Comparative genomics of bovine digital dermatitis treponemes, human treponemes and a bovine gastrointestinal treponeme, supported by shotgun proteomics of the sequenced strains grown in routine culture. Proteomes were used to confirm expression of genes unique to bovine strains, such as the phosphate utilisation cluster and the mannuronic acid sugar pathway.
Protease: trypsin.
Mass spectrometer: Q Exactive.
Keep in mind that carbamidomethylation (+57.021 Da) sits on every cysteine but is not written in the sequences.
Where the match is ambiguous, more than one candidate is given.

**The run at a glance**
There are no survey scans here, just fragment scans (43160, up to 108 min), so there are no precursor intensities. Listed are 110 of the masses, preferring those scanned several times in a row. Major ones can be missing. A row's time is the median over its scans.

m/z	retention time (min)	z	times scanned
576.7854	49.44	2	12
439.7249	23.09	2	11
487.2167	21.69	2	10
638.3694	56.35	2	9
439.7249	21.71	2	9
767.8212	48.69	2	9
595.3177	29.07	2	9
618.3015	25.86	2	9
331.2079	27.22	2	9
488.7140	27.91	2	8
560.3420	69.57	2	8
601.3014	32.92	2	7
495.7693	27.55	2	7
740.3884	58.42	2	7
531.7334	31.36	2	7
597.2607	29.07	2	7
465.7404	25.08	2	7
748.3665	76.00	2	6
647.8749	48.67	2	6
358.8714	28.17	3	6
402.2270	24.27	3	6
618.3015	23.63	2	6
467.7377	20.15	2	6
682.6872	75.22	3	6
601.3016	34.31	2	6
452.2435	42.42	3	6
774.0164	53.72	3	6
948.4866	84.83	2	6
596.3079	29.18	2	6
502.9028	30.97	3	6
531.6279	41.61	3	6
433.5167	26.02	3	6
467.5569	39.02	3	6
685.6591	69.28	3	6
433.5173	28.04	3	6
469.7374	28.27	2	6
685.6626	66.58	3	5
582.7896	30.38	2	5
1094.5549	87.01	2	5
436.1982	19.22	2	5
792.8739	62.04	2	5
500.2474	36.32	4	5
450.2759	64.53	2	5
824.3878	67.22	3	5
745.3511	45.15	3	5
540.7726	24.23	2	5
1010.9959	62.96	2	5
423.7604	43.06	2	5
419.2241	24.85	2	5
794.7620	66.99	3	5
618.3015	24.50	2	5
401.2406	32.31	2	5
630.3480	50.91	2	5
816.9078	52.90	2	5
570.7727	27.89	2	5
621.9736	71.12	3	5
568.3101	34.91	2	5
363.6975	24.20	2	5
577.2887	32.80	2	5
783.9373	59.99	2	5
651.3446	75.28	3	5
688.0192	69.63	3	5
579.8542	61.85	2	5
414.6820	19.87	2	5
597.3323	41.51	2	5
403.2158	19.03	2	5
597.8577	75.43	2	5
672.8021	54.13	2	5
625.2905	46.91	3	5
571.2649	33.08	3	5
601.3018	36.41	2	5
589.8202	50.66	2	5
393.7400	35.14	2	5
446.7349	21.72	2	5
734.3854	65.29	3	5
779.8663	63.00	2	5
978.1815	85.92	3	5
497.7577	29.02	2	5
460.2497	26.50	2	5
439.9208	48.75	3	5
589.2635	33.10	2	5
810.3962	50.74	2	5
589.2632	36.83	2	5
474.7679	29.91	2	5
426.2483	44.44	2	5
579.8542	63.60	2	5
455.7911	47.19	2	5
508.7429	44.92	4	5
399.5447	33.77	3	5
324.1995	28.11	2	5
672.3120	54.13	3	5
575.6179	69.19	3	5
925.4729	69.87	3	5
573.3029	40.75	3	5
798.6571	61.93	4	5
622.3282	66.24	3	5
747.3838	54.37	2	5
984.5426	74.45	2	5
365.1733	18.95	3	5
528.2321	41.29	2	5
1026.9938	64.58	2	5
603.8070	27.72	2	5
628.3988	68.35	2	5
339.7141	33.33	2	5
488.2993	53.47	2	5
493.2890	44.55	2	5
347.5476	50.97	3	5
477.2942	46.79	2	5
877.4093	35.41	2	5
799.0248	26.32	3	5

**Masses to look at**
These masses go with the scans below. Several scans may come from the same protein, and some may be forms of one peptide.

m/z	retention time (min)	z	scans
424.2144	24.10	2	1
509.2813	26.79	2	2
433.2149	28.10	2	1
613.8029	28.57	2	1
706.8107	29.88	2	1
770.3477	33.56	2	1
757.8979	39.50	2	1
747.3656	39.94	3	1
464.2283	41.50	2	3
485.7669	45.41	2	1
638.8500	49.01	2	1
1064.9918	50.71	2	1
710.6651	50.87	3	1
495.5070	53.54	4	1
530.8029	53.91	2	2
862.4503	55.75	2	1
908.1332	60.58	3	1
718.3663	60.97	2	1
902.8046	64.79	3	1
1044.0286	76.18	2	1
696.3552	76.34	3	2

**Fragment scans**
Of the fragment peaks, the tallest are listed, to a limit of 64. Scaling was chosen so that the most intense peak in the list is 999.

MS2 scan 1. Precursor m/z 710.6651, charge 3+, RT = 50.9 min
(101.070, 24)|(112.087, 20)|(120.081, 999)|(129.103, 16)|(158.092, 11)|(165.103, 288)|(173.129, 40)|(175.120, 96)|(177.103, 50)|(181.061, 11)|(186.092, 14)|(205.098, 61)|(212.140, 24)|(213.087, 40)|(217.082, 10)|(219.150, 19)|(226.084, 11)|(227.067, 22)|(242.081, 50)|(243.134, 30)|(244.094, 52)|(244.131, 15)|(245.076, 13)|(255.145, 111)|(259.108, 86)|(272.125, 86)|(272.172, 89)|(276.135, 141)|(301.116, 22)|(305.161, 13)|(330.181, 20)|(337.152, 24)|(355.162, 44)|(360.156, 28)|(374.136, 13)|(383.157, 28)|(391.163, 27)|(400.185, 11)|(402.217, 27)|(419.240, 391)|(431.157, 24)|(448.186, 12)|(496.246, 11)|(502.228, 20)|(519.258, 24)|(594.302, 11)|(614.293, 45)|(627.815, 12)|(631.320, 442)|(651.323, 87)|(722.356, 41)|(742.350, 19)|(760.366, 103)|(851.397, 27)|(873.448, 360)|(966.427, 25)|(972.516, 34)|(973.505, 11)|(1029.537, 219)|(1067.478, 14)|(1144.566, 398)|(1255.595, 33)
What each peak is: imm Q = 101.070; imm R-NH3 = 112.087; imm F = 120.081; y1-NH3 = 158.092; y1 = 175.120; a2 = 177.103; b2 = 205.098; y2-NH3 = 305.161; y5 = 594.302; y6 = 651.323; y7 = 722.356; y8 = 851.397; y9 = 966.427; y10 = 1067.478
Likeliest peptide: GFLSANQACLTDEAGGNTFR via the M+1 peak
Confidence in the match: 90%
From: Acetamidase/formamidase (TPE_1008, S6A8A8, Treponema pedis)

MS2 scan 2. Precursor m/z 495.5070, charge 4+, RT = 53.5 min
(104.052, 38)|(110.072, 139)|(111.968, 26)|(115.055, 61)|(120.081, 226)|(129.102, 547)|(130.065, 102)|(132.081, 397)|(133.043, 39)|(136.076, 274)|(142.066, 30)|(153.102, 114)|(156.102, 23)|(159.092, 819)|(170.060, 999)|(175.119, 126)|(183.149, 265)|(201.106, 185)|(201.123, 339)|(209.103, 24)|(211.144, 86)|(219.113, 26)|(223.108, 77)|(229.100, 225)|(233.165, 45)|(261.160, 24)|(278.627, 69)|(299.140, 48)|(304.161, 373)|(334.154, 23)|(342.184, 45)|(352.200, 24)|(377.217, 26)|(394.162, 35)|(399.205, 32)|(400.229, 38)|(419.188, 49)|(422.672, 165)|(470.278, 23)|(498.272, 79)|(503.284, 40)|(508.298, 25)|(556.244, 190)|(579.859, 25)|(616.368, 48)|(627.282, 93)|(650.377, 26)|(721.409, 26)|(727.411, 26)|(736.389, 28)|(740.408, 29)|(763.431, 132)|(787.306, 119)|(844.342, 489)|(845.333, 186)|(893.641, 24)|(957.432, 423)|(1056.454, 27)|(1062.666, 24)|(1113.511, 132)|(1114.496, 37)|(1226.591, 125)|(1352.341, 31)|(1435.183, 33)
What each peak is: imm M = 104.052; imm H = 110.072; imm C(cam) = 133.043; imm W = 159.092; y1 = 175.119; internal PI-CO = 183.149; internal PM-CO = 201.106; internal AH = 209.103; internal PI = 211.144; internal PM = 229.100; y4++ = 278.627; y2 = 304.161; internal PMI = 342.184; y6++ = 394.162; internal PMIG = 399.205; y3 = 419.188; y7++ = 422.672; internal IKPM = 470.278; internal PMIGV = 498.272; b9-NH3++ = 503.284; b4-NH3 = 508.298; y4 = 556.244; y5 = 627.282; b6-NH3 = 736.389; y6 = 787.306; y7 = 844.342; y8 = 957.432; y10 = 1113.511; y11 = 1226.591
Likeliest peptide: WPIKPMIGVIGCAHDER
Confidence in the match: 99%
From: Acetamidase/formamidase (TPE_1008, S6A8A8, Treponema pedis)

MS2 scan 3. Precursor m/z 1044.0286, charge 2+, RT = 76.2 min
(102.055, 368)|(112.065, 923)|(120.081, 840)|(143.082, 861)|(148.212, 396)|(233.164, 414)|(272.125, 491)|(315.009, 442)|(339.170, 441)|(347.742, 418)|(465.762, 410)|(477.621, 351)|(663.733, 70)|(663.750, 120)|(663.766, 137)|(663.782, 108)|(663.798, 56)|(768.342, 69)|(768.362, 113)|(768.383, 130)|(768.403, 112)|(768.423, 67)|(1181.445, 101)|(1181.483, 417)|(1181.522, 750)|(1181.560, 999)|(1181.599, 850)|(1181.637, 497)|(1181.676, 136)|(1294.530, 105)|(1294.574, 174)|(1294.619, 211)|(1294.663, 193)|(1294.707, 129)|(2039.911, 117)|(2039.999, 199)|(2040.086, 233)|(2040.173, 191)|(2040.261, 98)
What each peak is: imm E = 102.055; imm F = 120.081; b2 = 143.082; b3 = 272.125; y11 = 1181.599; y12 = 1294.663
Likeliest peptide: AAEFLNFIGDVYGVSSEIR
Confidence in the match: 60%
From: ABC transporter ATP-binding protein (TPE_1557, S5ZN85, Treponema pedis), if the peptide is right

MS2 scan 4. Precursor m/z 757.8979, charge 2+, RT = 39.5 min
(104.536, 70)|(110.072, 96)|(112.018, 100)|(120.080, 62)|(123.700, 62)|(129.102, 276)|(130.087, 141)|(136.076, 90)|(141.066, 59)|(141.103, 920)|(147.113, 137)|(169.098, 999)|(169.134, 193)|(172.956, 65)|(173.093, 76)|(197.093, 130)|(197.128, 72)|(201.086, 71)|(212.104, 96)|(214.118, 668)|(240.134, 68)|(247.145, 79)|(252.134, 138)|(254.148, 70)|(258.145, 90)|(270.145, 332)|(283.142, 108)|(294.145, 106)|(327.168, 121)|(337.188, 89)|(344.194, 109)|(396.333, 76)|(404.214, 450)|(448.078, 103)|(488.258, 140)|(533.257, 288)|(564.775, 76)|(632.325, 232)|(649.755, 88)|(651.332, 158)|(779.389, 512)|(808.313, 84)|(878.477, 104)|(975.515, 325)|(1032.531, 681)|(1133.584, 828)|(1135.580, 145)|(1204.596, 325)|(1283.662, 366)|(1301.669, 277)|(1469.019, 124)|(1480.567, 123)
What each peak is: imm F = 120.080; y1-H2O = 129.102; y1-NH3 = 130.087; internal PA-CO = 141.103; y1 = 147.113; internal PA = 169.098; internal PV-CO = 169.134; internal AT = 173.093; b2-NH3 = 197.093; internal PV = 197.128; internal AE = 201.086; internal NP = 212.104; b2 = 214.118; internal VF = 247.145; internal PAT-H2O = 252.134; internal GPV = 254.148; y2-H2O = 258.145; internal PAT = 270.145; internal NPA = 283.142; b3-NH3 = 294.145; internal PATG = 327.168; internal PVF = 344.194; y4 = 404.214; y9++ = 488.258; y5 = 533.257; y6 = 632.325; y13++ = 651.332; y7 = 779.389; y9 = 975.515; y10 = 1032.531; y11 = 1133.584; y13-H2O = 1283.662; y13 = 1301.669
Likeliest peptide: VNPATGPVFVEGAEK
Confidence in the match: 99%
From: Acetamidase/formamidase (TPE_1008, S6A8A8, Treponema pedis)

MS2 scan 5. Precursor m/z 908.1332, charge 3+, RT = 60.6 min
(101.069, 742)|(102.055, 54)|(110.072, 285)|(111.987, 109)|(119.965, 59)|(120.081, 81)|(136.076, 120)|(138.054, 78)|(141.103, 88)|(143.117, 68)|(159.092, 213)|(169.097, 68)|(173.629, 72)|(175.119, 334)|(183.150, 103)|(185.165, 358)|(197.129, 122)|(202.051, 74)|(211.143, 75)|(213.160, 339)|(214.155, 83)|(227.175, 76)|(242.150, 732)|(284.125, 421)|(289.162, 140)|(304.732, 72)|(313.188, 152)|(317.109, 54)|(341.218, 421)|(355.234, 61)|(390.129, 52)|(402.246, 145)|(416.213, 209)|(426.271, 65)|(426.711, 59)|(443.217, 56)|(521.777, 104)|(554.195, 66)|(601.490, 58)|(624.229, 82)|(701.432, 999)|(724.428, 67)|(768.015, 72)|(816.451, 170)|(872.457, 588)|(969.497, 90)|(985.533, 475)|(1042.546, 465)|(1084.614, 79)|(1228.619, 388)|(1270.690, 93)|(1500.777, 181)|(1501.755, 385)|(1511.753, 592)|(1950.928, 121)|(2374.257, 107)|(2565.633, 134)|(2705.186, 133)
What each peak is: a2 = 101.069; imm E = 102.055; imm H = 110.072; y1 = 175.119; a3 = 214.155; b3 = 242.150; y3 = 289.162; b4 = 355.234; y4 = 402.246; b5 = 426.271; y9 = 872.457; y11 = 1084.614
Likeliest peptide: GALLALGDLHATM[Oxidation]GDGEVIGNGIEIGGR
Confidence in the match: 90%
From: Acetamidase/formamidase (TPE_1008, S6A8A8, Treponema pedis)

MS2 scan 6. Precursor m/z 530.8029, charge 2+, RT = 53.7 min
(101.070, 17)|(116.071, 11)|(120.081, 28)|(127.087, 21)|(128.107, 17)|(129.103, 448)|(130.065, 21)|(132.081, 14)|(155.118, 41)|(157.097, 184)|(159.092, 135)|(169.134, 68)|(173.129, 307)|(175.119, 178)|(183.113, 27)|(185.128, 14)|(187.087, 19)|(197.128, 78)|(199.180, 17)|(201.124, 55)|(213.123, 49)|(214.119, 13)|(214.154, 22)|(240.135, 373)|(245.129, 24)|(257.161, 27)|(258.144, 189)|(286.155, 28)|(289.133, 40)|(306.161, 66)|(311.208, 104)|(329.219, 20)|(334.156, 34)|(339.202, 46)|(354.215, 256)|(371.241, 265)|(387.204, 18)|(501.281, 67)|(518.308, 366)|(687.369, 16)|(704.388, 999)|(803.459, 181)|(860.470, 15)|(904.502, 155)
What each peak is: imm F = 120.081; a2 = 129.103; b2 = 157.097; imm W = 159.092; internal PV-CO = 169.134; internal VT-CO = 173.129; y1 = 175.119; internal VT-H2O = 183.113; internal PV = 197.128; internal VT = 201.124; b3-H2O = 240.135; internal FP = 245.129; y2-NH3 = 257.161; b3 = 258.144; internal VW = 286.155; internal WF-CO = 306.161; internal WF = 334.156; b4-H2O = 339.202; y3-NH3 = 354.215; y3 = 371.241; internal TVW = 387.204; y4-NH3 = 501.281; y4 = 518.308; y5-NH3 = 687.369; y5 = 704.388; y6 = 803.459; y7 = 904.502
Likeliest peptide: GVTVWFPVR
Confidence in the match: 99%
From: Acetamidase/formamidase (TPE_1008, S6A8A8, Treponema pedis)

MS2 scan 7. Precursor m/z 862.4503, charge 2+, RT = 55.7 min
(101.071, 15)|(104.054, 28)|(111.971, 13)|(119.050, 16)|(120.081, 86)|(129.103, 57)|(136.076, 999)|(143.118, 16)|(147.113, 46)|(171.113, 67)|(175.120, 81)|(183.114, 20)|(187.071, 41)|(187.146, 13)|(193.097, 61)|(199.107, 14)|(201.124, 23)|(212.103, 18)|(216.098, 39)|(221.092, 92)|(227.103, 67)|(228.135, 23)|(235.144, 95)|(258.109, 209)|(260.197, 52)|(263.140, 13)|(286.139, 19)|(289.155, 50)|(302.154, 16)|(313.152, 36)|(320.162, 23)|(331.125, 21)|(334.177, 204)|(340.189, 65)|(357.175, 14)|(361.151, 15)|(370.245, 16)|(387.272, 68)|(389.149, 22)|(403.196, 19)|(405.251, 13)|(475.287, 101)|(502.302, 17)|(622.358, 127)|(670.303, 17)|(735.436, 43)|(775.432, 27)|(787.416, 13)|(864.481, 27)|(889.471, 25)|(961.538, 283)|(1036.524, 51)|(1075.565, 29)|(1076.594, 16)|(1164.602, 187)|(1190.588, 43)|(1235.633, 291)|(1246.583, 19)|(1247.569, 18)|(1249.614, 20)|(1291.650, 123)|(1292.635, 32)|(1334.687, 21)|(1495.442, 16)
What each peak is: imm Q = 101.071; imm F = 120.081; y1-H2O = 129.103; imm Y = 136.076; a2 = 143.118; y1 = 147.113; b2 = 171.113; internal VT-H2O = 183.114; internal GY-CO = 193.097; internal PE-CO = 199.107; internal VT = 201.124; internal NP = 212.103; internal SQ = 216.098; internal GY = 221.092; internal PE = 227.103; internal YV-CO = 235.144; y2 = 260.197; internal YV = 263.140; internal GYV = 320.162; internal TDN = 331.125; b3 = 334.177; internal PEL = 340.189; y3-H2O = 370.245; y4 = 475.287; y5 = 622.358; y6 = 735.436; y7 = 864.481; y8 = 961.538; y9 = 1075.565; y10 = 1190.588; b11 = 1249.614; y11 = 1291.650
Likeliest peptide: IGYVTDNPELFSQLK
Confidence in the match: 99%
From: ABC transporter ATP-binding protein (TPE_1557, S5ZN85, Treponema pedis)
Looks chimeric with: ADAMVAGAFNTTADVLR/2 at m/z 861.93, with y1 = 175.120; b2 = 187.071; b3 = 258.109; y3 = 387.272; b4 = 389.149; y4 = 502.302; y7 = 775.432; y8 = 889.471; y11 = 1164.602; y12 = 1235.633

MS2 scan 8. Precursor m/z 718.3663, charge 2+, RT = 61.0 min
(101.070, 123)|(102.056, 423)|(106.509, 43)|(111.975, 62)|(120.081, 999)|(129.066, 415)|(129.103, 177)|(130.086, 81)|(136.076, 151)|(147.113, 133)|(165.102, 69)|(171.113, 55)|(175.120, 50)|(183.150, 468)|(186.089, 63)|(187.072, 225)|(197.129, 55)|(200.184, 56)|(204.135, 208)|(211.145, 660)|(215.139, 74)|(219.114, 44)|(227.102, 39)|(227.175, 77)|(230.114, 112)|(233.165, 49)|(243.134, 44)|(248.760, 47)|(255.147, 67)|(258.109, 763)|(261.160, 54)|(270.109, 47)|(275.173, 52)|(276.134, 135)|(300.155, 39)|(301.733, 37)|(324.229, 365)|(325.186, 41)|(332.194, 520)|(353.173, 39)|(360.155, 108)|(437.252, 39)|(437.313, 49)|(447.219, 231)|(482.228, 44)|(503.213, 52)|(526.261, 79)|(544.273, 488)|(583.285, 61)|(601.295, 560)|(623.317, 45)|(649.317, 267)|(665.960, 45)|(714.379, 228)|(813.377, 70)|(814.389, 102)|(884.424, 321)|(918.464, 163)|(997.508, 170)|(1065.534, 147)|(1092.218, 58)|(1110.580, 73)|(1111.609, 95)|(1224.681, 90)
What each peak is: a2 = 101.070; imm E = 102.056; imm F = 120.081; b2 = 129.066; y1-H2O = 129.103; y1-NH3 = 130.086; y1 = 147.113; internal LG = 171.113; internal GAG = 186.089; internal GE = 187.072; y2 = 204.135; internal EI-CO = 215.139; a3 = 230.114; internal IF-CO = 233.165; internal EI = 243.134; b3 = 258.109; internal IF = 261.160; internal GPN[Deamidated] = 270.109; y3 = 275.173; internal GEI = 300.155; y4 = 332.194; y5 = 447.219; y6 = 544.273; y7 = 601.295; y8 = 714.379; y10 = 918.464; y11 = 1065.534
Likeliest peptide: AGEIFGFLGPN[Deamidated]GAGK
Confidence in the match: 99%
From: ABC transporter ATP-binding protein (TPE_1557, S5ZN85, Treponema pedis)

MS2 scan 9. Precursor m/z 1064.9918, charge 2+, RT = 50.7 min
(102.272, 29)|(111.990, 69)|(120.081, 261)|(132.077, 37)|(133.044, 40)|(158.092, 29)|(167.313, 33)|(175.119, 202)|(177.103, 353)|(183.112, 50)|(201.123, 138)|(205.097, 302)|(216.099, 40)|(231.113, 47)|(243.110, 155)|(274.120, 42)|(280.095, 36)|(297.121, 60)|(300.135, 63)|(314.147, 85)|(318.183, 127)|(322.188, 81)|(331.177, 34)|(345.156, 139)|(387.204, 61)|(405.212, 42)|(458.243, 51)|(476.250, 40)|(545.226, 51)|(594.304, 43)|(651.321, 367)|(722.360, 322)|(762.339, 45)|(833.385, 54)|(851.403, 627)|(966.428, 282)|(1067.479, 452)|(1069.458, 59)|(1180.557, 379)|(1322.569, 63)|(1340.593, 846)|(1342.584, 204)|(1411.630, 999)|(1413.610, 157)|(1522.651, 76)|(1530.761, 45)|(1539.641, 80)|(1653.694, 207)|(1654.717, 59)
What each peak is: imm F = 120.081; imm C(cam) = 133.044; y1-NH3 = 158.092; y1 = 175.119; a2 = 177.103; internal LS-H2O = 183.112; internal LS = 201.123; b2 = 205.097; internal NT = 216.099; internal NQ = 243.110; internal ANQ = 314.147; b3 = 318.183; y2 = 322.188; b4-H2O = 387.204; b4 = 405.212; b5-H2O = 458.243; b5 = 476.250; y5 = 594.304; y6 = 651.321; y7 = 722.360; y8-H2O = 833.385; y8 = 851.403; y9 = 966.428; y10 = 1067.479; y11 = 1180.557; y12-H2O = 1322.569; y12 = 1340.593; y13 = 1411.630; y14-NH3 = 1522.651
Likeliest peptide: GFLSANQACLTDEAGGNTFR
Confidence in the match: 99%
From: Acetamidase/formamidase (TPE_1008, S6A8A8, Treponema pedis)

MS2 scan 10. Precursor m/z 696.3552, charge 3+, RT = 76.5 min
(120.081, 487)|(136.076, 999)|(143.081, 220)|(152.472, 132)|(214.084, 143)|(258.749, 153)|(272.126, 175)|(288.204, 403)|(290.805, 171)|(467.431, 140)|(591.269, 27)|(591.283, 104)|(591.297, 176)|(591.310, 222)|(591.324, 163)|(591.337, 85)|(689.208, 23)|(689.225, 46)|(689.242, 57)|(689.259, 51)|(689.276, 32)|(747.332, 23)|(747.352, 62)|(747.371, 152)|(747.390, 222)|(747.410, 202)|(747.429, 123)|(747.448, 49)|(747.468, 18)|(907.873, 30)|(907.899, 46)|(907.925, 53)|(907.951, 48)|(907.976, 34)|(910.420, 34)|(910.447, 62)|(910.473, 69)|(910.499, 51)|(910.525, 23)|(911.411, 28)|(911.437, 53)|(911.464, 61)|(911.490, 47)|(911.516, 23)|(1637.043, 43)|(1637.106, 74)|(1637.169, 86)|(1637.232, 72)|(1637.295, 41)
What each peak is: imm F = 120.081; imm Y = 136.076; b2 = 143.081; b3 = 272.126; y2 = 288.204; y11++ = 591.297; y5 = 591.310; y7 = 747.390; y8 = 910.473
Likeliest peptide: AAEFLNFIGDVYGVSSEIR
Confidence in the match: 90%
From: ABC transporter ATP-binding protein (TPE_1557, S5ZN85, Treponema pedis)

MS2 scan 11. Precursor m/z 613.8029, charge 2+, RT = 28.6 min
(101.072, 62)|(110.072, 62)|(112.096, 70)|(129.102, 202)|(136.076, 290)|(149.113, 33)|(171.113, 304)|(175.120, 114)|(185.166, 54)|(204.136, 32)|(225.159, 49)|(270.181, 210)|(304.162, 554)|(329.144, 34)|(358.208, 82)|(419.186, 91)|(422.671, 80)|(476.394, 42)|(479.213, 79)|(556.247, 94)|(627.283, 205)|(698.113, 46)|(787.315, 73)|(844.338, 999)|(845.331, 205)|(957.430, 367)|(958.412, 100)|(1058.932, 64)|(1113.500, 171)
Relative to scan 2, the neutral mass is about 752.41 Da lighter. The peaks in common include scan 2's y3, y4, y5, y6, y7, y7++, y8 and y10.
What each peak is: imm H = 110.072; b2 = 171.113; y1 = 175.120; b3 = 270.181; y2 = 304.162; y3 = 419.186; y7++ = 422.671; y8++ = 479.213; y4 = 556.247; y5 = 627.283; y6 = 787.315; y7 = 844.338; y8 = 957.430; y10 = 1113.500
Likeliest peptide: IGVIGCAHDER
Confidence in the match: 99%
From: Acetamidase/formamidase (TPE_1008, S6A8A8, Treponema pedis)

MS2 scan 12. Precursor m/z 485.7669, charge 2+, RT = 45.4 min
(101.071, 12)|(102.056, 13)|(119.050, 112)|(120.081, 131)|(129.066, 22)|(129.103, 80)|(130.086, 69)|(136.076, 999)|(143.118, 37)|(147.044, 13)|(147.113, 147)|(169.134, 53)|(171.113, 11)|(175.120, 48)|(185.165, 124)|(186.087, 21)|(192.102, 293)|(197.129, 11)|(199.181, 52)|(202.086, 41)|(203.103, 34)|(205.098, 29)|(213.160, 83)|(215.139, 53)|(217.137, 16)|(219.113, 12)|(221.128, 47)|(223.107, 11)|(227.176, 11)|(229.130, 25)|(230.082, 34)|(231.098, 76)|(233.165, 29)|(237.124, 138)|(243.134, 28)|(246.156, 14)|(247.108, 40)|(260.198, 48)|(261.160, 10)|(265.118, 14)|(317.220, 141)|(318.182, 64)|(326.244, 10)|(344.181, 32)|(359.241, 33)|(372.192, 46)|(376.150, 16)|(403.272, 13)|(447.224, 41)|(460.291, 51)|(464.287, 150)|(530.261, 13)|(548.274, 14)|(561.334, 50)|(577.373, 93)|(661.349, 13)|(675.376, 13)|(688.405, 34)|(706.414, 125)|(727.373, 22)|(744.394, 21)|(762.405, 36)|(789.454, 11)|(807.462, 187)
What each peak is: imm E = 102.056; imm F = 120.081; y1-H2O = 129.103; y1-NH3 = 130.086; imm Y = 136.076; internal GI-CO = 143.118; y1 = 147.113; internal GI = 171.113; internal TE-CO = 203.103; internal FG = 205.098; internal EL-CO = 215.139; internal TE = 231.098; internal LF-CO = 233.165; a2 = 237.124; internal EL = 243.134; b2-H2O = 247.108; y2 = 260.198; internal LF = 261.160; b2 = 265.118; y3 = 317.220; internal LFG = 318.182; internal TEL = 344.181; b3-H2O = 376.150; internal ELFG = 447.224; y4 = 464.287; y5 = 577.373; y6-H2O = 688.405; y6 = 706.414; y7-H2O = 789.454; y7 = 807.462
Likeliest peptide: YTELFGIK
Confidence in the match: 99%
From: ABC transporter ATP-binding protein (TPE_1557, S5ZN85, Treponema pedis)
Looks chimeric with: IVLLGAGASNTTIAR/3 at m/z 486.29, with y1 = 175.120; b2 = 213.160; y2 = 246.156; b3 = 326.244; y3 = 359.241; y4 = 460.291; y5 = 561.334; y6 = 675.376

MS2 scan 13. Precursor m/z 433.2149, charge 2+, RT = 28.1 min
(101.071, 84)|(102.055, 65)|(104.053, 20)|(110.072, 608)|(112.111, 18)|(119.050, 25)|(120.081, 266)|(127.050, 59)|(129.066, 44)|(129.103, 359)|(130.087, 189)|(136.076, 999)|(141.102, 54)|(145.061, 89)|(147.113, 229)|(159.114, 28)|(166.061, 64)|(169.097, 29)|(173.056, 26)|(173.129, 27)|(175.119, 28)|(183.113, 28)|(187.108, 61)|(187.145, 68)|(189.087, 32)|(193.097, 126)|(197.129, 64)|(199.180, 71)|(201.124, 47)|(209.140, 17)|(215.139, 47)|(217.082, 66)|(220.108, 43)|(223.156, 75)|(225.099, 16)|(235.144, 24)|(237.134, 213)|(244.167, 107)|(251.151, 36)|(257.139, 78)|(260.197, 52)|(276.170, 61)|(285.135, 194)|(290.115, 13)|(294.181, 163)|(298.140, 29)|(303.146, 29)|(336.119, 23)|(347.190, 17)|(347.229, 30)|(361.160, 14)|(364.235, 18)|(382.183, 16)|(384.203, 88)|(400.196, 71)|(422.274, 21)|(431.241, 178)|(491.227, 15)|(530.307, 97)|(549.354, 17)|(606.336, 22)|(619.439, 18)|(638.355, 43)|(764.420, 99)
What each peak is: imm H = 110.072; imm F = 120.081; y1-H2O = 129.103; y1-NH3 = 130.087; imm Y = 136.076; a2 = 145.061; y1 = 147.113; b2 = 173.056; internal VH-CO = 209.140; internal VH = 237.134; internal HF-CO = 257.139; y2-H2O = 276.170; internal HF = 285.135; y2 = 294.181; b3 = 336.119; y5++ = 347.190; internal VHF = 384.203; internal YVH = 400.196; y3 = 431.241; y4 = 530.307
Likeliest peptide: DGYVHFK
Confidence in the match: 98%
From: Acetamidase/formamidase (TPE_1008, S6A8A8, Treponema pedis)

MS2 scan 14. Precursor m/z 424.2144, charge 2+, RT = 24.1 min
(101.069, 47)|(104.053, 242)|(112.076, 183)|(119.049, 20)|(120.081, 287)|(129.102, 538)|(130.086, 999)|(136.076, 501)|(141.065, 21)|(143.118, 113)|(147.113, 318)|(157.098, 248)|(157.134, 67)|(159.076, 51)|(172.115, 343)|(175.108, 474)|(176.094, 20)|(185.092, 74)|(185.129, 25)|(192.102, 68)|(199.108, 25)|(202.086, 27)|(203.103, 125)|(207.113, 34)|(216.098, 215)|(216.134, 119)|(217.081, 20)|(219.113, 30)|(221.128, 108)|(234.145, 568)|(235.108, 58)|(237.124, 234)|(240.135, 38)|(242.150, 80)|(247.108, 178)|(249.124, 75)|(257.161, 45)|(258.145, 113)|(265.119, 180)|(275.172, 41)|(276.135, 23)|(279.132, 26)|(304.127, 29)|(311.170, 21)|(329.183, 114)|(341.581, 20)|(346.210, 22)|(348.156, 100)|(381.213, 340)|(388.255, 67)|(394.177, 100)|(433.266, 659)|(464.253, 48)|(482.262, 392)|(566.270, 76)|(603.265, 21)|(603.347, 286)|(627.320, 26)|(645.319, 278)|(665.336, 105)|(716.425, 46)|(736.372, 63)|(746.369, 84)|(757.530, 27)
What each peak is: imm F = 120.081; y1-H2O = 129.102; y1-NH3 = 130.086; imm Y = 136.076; y1 = 147.113; a2 = 175.108; b2-H2O = 185.092; b2 = 203.103; internal FS-CO = 207.113; y2-H2O = 216.134; internal TF-CO = 221.128; y2 = 234.145; internal FS = 235.108; internal TY-CO = 237.124; internal TY-H2O = 247.108; internal TF = 249.124; internal TY = 265.119; b3-H2O = 348.156; y3 = 381.213; y4-H2O = 464.253; y4 = 482.262; y5-H2O = 627.320; y5 = 645.319; y6 = 746.369
Likeliest peptide: TTYTFSK
Confidence in the match: 99%
From: Acetamidase/formamidase (TPE_1008, S6A8A8, Treponema pedis)

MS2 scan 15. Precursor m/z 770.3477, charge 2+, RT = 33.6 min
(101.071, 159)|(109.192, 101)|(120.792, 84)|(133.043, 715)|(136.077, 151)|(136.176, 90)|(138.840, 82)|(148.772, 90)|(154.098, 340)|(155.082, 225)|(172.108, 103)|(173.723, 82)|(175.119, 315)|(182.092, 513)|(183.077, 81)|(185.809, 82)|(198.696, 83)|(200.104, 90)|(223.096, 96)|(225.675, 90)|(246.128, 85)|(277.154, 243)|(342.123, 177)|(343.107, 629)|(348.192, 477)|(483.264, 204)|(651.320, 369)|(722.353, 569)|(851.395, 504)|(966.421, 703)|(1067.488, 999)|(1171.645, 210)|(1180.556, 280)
Against scan 9, the neutral mass is about 589.29 Da lighter. Recurring here: scan 9's y1, y6, y7, y8, y9, y10 and y11.
What each peak is: a1 = 101.071; imm C(cam) = 133.043; a2 = 172.108; y1 = 175.119; b2-H2O = 182.092; b2-NH3 = 183.077; b2 = 200.104; b3-H2O = 342.123; b3-NH3 = 343.107; y6 = 651.320; y7 = 722.353; y8 = 851.395; y9 = 966.421; y10 = 1067.488; y11 = 1180.556
Likeliest peptide: QACLTDEAGGNTFR
Confidence in the match: 99%
From: Acetamidase/formamidase (TPE_1008, S6A8A8, Treponema pedis)

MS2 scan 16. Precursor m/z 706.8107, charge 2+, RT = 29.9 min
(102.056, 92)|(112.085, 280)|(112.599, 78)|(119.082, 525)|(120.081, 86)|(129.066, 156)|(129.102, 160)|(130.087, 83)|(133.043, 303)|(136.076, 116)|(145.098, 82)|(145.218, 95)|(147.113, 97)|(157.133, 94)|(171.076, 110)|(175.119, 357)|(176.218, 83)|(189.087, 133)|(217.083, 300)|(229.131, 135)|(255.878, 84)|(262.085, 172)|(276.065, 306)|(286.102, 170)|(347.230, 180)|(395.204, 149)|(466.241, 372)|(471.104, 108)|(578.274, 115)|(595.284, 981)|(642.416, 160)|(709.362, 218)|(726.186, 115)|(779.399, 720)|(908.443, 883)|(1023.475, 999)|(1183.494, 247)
What each peak is: imm E = 102.056; b2 = 129.066; imm C(cam) = 133.043; imm Y = 136.076; y1 = 175.119; internal TC = 262.085; internal CD = 276.065; y3 = 395.204; y4 = 466.241; y5 = 595.284; y7 = 779.399; y8 = 908.443; y9 = 1023.475
Likeliest peptide: GATCDEAIEAGYR
Confidence in the match: 99%
From: Acetamidase/formamidase (TPE_1008, S6A8A8, Treponema pedis)

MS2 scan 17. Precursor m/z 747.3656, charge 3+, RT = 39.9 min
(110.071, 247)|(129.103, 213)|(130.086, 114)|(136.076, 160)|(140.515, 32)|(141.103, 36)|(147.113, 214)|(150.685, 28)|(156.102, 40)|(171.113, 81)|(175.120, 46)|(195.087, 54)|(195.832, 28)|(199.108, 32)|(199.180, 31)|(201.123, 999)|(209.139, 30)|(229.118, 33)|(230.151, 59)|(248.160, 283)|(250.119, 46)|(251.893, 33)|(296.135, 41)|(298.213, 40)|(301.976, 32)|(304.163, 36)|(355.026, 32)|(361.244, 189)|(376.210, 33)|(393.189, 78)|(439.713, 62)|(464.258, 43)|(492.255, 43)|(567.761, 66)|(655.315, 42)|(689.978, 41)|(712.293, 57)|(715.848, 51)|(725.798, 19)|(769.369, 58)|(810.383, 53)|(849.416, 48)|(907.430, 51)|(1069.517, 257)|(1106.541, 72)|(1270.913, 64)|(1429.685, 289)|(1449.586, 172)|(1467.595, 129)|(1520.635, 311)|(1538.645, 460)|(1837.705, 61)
What each peak is: imm H = 110.071; y1-H2O = 129.103; y1-NH3 = 130.086; imm Y = 136.076; y1 = 147.113; internal PT-CO = 171.113; internal GH = 195.087; internal PT = 199.108; a2 = 201.123; b2 = 229.118; y2-H2O = 230.151; y2 = 248.160; internal TGH = 296.135; internal AII = 298.213; y3 = 361.244; internal PTGH = 393.189; internal PTGHV = 492.255; b10++ = 567.761; internal PTGHVY = 655.315; y15++ = 810.383; y17++ = 907.430; y11 = 1106.541
Likeliest peptide: DIPTGHVYNHGGNMDSAIITK
Confidence in the match: 90%
From: Acetamidase/formamidase (TPE_1008, S6A8A8, Treponema pedis)

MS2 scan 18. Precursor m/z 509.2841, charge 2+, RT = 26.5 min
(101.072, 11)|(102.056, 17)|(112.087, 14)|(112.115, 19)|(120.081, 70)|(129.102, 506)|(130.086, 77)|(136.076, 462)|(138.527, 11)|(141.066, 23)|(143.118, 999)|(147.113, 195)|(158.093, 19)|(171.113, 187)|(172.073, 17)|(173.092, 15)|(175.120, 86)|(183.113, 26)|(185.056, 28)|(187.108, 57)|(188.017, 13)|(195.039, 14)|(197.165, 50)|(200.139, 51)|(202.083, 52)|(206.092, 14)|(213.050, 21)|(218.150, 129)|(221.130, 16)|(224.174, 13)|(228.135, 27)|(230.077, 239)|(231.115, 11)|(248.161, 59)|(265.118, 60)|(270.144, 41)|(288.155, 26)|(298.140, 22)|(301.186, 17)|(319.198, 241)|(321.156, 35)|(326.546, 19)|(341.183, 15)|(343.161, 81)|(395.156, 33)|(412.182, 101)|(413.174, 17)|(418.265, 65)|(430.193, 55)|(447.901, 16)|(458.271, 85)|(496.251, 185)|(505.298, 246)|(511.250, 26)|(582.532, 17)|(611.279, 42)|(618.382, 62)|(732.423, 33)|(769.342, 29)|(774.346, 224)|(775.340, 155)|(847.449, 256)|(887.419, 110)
What each peak is: y1-H2O = 129.102; y1-NH3 = 130.086; a2 = 143.118; y1 = 147.113; b2 = 171.113; internal TA = 173.092; internal SV = 187.108; y2-H2O = 200.139; internal DN-CO = 202.083; y2 = 218.150; internal NI = 228.135; internal DN = 230.077; internal SVT-H2O = 270.144; internal SVT = 288.155; y3-H2O = 301.186; y3 = 319.198; internal DNI = 343.161; y4 = 418.265; internal DNIS = 430.193; y5 = 505.298; y6 = 618.382; y7 = 732.423; y8 = 847.449
Likeliest peptide: AVDNISVTAK
Confidence in the match: 99%
From: ABC transporter ATP-binding protein (TPE_1557, S5ZN85, Treponema pedis)

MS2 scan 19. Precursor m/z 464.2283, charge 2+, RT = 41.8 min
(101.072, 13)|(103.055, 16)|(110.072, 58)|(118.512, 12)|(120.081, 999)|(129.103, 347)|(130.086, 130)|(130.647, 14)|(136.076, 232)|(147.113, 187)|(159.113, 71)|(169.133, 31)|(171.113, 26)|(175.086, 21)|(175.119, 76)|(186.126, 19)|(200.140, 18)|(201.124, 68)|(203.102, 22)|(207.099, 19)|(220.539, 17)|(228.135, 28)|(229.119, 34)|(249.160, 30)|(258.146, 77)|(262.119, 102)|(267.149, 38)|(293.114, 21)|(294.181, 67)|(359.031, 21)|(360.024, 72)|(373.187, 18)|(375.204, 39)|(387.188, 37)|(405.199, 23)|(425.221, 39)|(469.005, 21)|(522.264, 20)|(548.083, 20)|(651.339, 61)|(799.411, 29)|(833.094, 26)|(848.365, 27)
What each peak is: none made
Likeliest peptide: not identified

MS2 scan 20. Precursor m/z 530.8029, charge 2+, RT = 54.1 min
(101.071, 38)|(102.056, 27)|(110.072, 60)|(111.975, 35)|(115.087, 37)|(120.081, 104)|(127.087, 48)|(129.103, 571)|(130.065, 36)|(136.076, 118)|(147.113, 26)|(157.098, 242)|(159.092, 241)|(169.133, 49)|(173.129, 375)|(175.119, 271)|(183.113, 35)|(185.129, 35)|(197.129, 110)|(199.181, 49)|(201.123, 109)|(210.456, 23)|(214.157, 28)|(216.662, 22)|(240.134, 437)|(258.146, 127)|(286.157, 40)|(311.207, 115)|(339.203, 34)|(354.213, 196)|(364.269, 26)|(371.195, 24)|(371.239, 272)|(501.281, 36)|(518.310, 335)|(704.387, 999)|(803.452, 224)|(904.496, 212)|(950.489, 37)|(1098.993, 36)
The same precursor as scan 6 and at about the same time. Recurring here: scan 6's b2, b3, y1, y3, y4, y5, y6 and y7.
What each peak is: imm F = 120.081; a2 = 129.103; b2 = 157.098; imm W = 159.092; internal PV-CO = 169.133; internal VT-CO = 173.129; y1 = 175.119; internal VT-H2O = 183.113; internal PV = 197.129; internal VT = 201.123; b3-H2O = 240.134; b3 = 258.146; internal VW = 286.157; b4-H2O = 339.203; y3-NH3 = 354.213; y3 = 371.239; y4-NH3 = 501.281; y4 = 518.310; y5 = 704.387; y6 = 803.452; y7 = 904.496
Likeliest peptide: GVTVWFPVR
Confidence in the match: 99%
From: Acetamidase/formamidase (TPE_1008, S6A8A8, Treponema pedis)

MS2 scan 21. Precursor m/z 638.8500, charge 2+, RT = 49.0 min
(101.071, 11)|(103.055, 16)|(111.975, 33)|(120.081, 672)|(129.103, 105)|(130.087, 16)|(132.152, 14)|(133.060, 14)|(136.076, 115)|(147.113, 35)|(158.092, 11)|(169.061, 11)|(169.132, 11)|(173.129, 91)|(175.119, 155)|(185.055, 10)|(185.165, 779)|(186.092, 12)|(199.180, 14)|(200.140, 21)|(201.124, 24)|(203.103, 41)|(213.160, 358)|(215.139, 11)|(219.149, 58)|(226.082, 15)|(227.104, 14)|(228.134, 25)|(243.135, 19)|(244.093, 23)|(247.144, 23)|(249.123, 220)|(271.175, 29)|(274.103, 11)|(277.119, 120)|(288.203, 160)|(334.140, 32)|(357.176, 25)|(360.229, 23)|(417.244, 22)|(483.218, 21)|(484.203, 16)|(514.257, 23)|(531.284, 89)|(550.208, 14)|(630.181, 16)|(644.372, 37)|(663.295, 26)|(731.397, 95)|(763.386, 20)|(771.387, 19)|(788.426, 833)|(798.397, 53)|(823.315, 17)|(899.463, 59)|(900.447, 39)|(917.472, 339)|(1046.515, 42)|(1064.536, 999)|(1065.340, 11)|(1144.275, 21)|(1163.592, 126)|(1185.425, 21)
What each peak is: imm F = 120.081; y1-NH3 = 158.092; internal SL-CO = 173.129; y1 = 175.119; a2 = 185.165; internal LN-CO = 200.140; internal SL = 201.124; b2 = 213.160; internal EL-CO = 215.139; internal VF-CO = 219.149; internal NE-H2O = 226.082; internal LN = 228.134; internal EL = 243.135; internal NE = 244.093; internal VF = 247.144; internal FE-CO = 249.123; y2-NH3 = 271.175; internal EGS = 274.103; internal FE = 277.119; y2 = 288.203; internal FEG = 334.140; internal LNE = 357.176; b3 = 360.229; y3 = 417.244; y4-NH3 = 514.257; y4 = 531.284; y5 = 644.372; y6 = 731.397; y7 = 788.426; y8-H2O = 899.463; y8-NH3 = 900.447; y8 = 917.472; y9-H2O = 1046.515; y9 = 1064.536; y10 = 1163.592
Likeliest peptide: IVFEGSLNELR
Confidence in the match: 99%
From: ABC transporter ATP-binding protein (TPE_1557, S5ZN85, Treponema pedis)

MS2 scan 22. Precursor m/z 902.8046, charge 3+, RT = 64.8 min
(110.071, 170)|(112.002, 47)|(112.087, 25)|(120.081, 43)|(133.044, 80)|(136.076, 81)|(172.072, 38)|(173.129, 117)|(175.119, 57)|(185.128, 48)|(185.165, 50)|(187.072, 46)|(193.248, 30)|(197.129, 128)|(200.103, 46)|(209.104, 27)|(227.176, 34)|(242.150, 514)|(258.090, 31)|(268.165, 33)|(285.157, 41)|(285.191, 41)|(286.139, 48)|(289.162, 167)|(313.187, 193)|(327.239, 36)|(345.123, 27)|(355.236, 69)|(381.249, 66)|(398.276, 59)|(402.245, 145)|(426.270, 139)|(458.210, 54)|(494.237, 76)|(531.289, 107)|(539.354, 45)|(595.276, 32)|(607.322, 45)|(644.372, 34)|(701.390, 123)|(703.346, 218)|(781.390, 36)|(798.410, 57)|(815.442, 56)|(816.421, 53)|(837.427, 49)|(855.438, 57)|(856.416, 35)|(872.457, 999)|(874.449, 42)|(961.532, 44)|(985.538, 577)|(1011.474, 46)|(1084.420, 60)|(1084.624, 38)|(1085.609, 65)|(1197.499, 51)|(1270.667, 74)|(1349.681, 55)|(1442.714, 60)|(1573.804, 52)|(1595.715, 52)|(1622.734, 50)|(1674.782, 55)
Against scan 5, the neutral mass is about 15.99 Da lighter. The peaks in common include that scan's b3, b4, b5, y1, y3, y4, y9 and y11.
What each peak is: imm H = 110.071; imm R-NH3 = 112.087; internal GN = 172.072; y1 = 175.119; internal AL = 185.128; internal GE = 187.072; internal HA = 209.104; internal LL = 227.176; b3 = 242.150; internal IGN = 285.157; internal LGD = 286.139; y3 = 289.162; a4 = 327.239; b4 = 355.236; a5 = 398.276; y4 = 402.245; b5 = 426.270; y5 = 531.289; b6 = 539.354; y12++ = 607.322; y6 = 644.372; y7 = 701.390; y8-NH3 = 798.410; y8 = 815.442; y9-NH3 = 855.438; y9 = 872.457; b10 = 961.532; y10 = 985.538; y11 = 1084.624; y13 = 1270.667; y15 = 1442.714; y17 = 1674.782
Likeliest peptide: GALLALGDLHATMGDGEVIGNGIEIGGR
Confidence in the match: 99%
From: Acetamidase/formamidase (TPE_1008, S6A8A8, Treponema pedis)

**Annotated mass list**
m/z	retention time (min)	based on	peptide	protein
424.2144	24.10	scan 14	TTYTFSK	Acetamidase/formamidase (S6A8A8)
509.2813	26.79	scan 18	AVDNISVTAK	ABC transporter ATP-binding protein (S5ZN85)
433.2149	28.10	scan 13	DGYVHFK	Acetamidase/formamidase (S6A8A8)
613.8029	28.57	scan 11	IGVIGCAHDER	Acetamidase/formamidase (S6A8A8)
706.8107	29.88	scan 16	GATCDEAIEAGYR	Acetamidase/formamidase (S6A8A8)
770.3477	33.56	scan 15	QACLTDEAGGNTFR	Acetamidase/formamidase (S6A8A8)
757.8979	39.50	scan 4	VNPATGPVFVEGAEK	Acetamidase/formamidase (S6A8A8)
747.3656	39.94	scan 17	DIPTGHVYNHGGNMDSAIITK	Acetamidase/formamidase (S6A8A8)
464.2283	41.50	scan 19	unknown	-
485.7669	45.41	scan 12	YTELFGIK	ABC transporter ATP-binding protein (S5ZN85)
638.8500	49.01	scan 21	IVFEGSLNELR	ABC transporter ATP-binding protein (S5ZN85)
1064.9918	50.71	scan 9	GFLSANQACLTDEAGGNTFR	Acetamidase/formamidase (S6A8A8)
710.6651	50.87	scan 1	GFLSANQACLTDEAGGNTFR via the M+1 peak	Acetamidase/formamidase (S6A8A8)
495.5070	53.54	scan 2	WPIKPMIGVIGCAHDER	Acetamidase/formamidase (S6A8A8)
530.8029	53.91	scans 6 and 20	GVTVWFPVR	Acetamidase/formamidase (S6A8A8)
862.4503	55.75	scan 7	IGYVTDNPELFSQLK	ABC transporter ATP-binding protein (S5ZN85)
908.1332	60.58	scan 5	GALLALGDLHATM[Oxidation]GDGEVIGNGIEIGGR	Acetamidase/formamidase (S6A8A8)
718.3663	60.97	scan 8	AGEIFGFLGPN[Deamidated]GAGK	ABC transporter ATP-binding protein (S5ZN85)
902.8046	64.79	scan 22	GALLALGDLHATMGDGEVIGNGIEIGGR	Acetamidase/formamidase (S6A8A8)
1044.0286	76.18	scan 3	AAEFLNFIGDVYGVSSEIR (uncertain)	ABC transporter ATP-binding protein (S5ZN85), if the peptide is right
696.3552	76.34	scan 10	AAEFLNFIGDVYGVSSEIR	ABC transporter ATP-binding protein (S5ZN85)

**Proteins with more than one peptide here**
- Scans 1, 2, 4, 5, 6, 9, 11, 13, 14, 15, 16, 17, 20 and 22: 11 peptides of Acetamidase/formamidase (TPE_1008, S6A8A8, Treponema pedis). These scans cover residues 7-13, 54-68, 111-117, 121-167, 170-197, 227-239 and 264-283 of its 297 residues.
- Scans 7, 8, 10, 12, 18 and 21: 6 peptides of ABC transporter ATP-binding protein (TPE_1557, S5ZN85, Treponema pedis). These scans cover residues 18-42, 78-111, 118-125 and 212-222 of its 259 residues. Scan 3 may belong here too.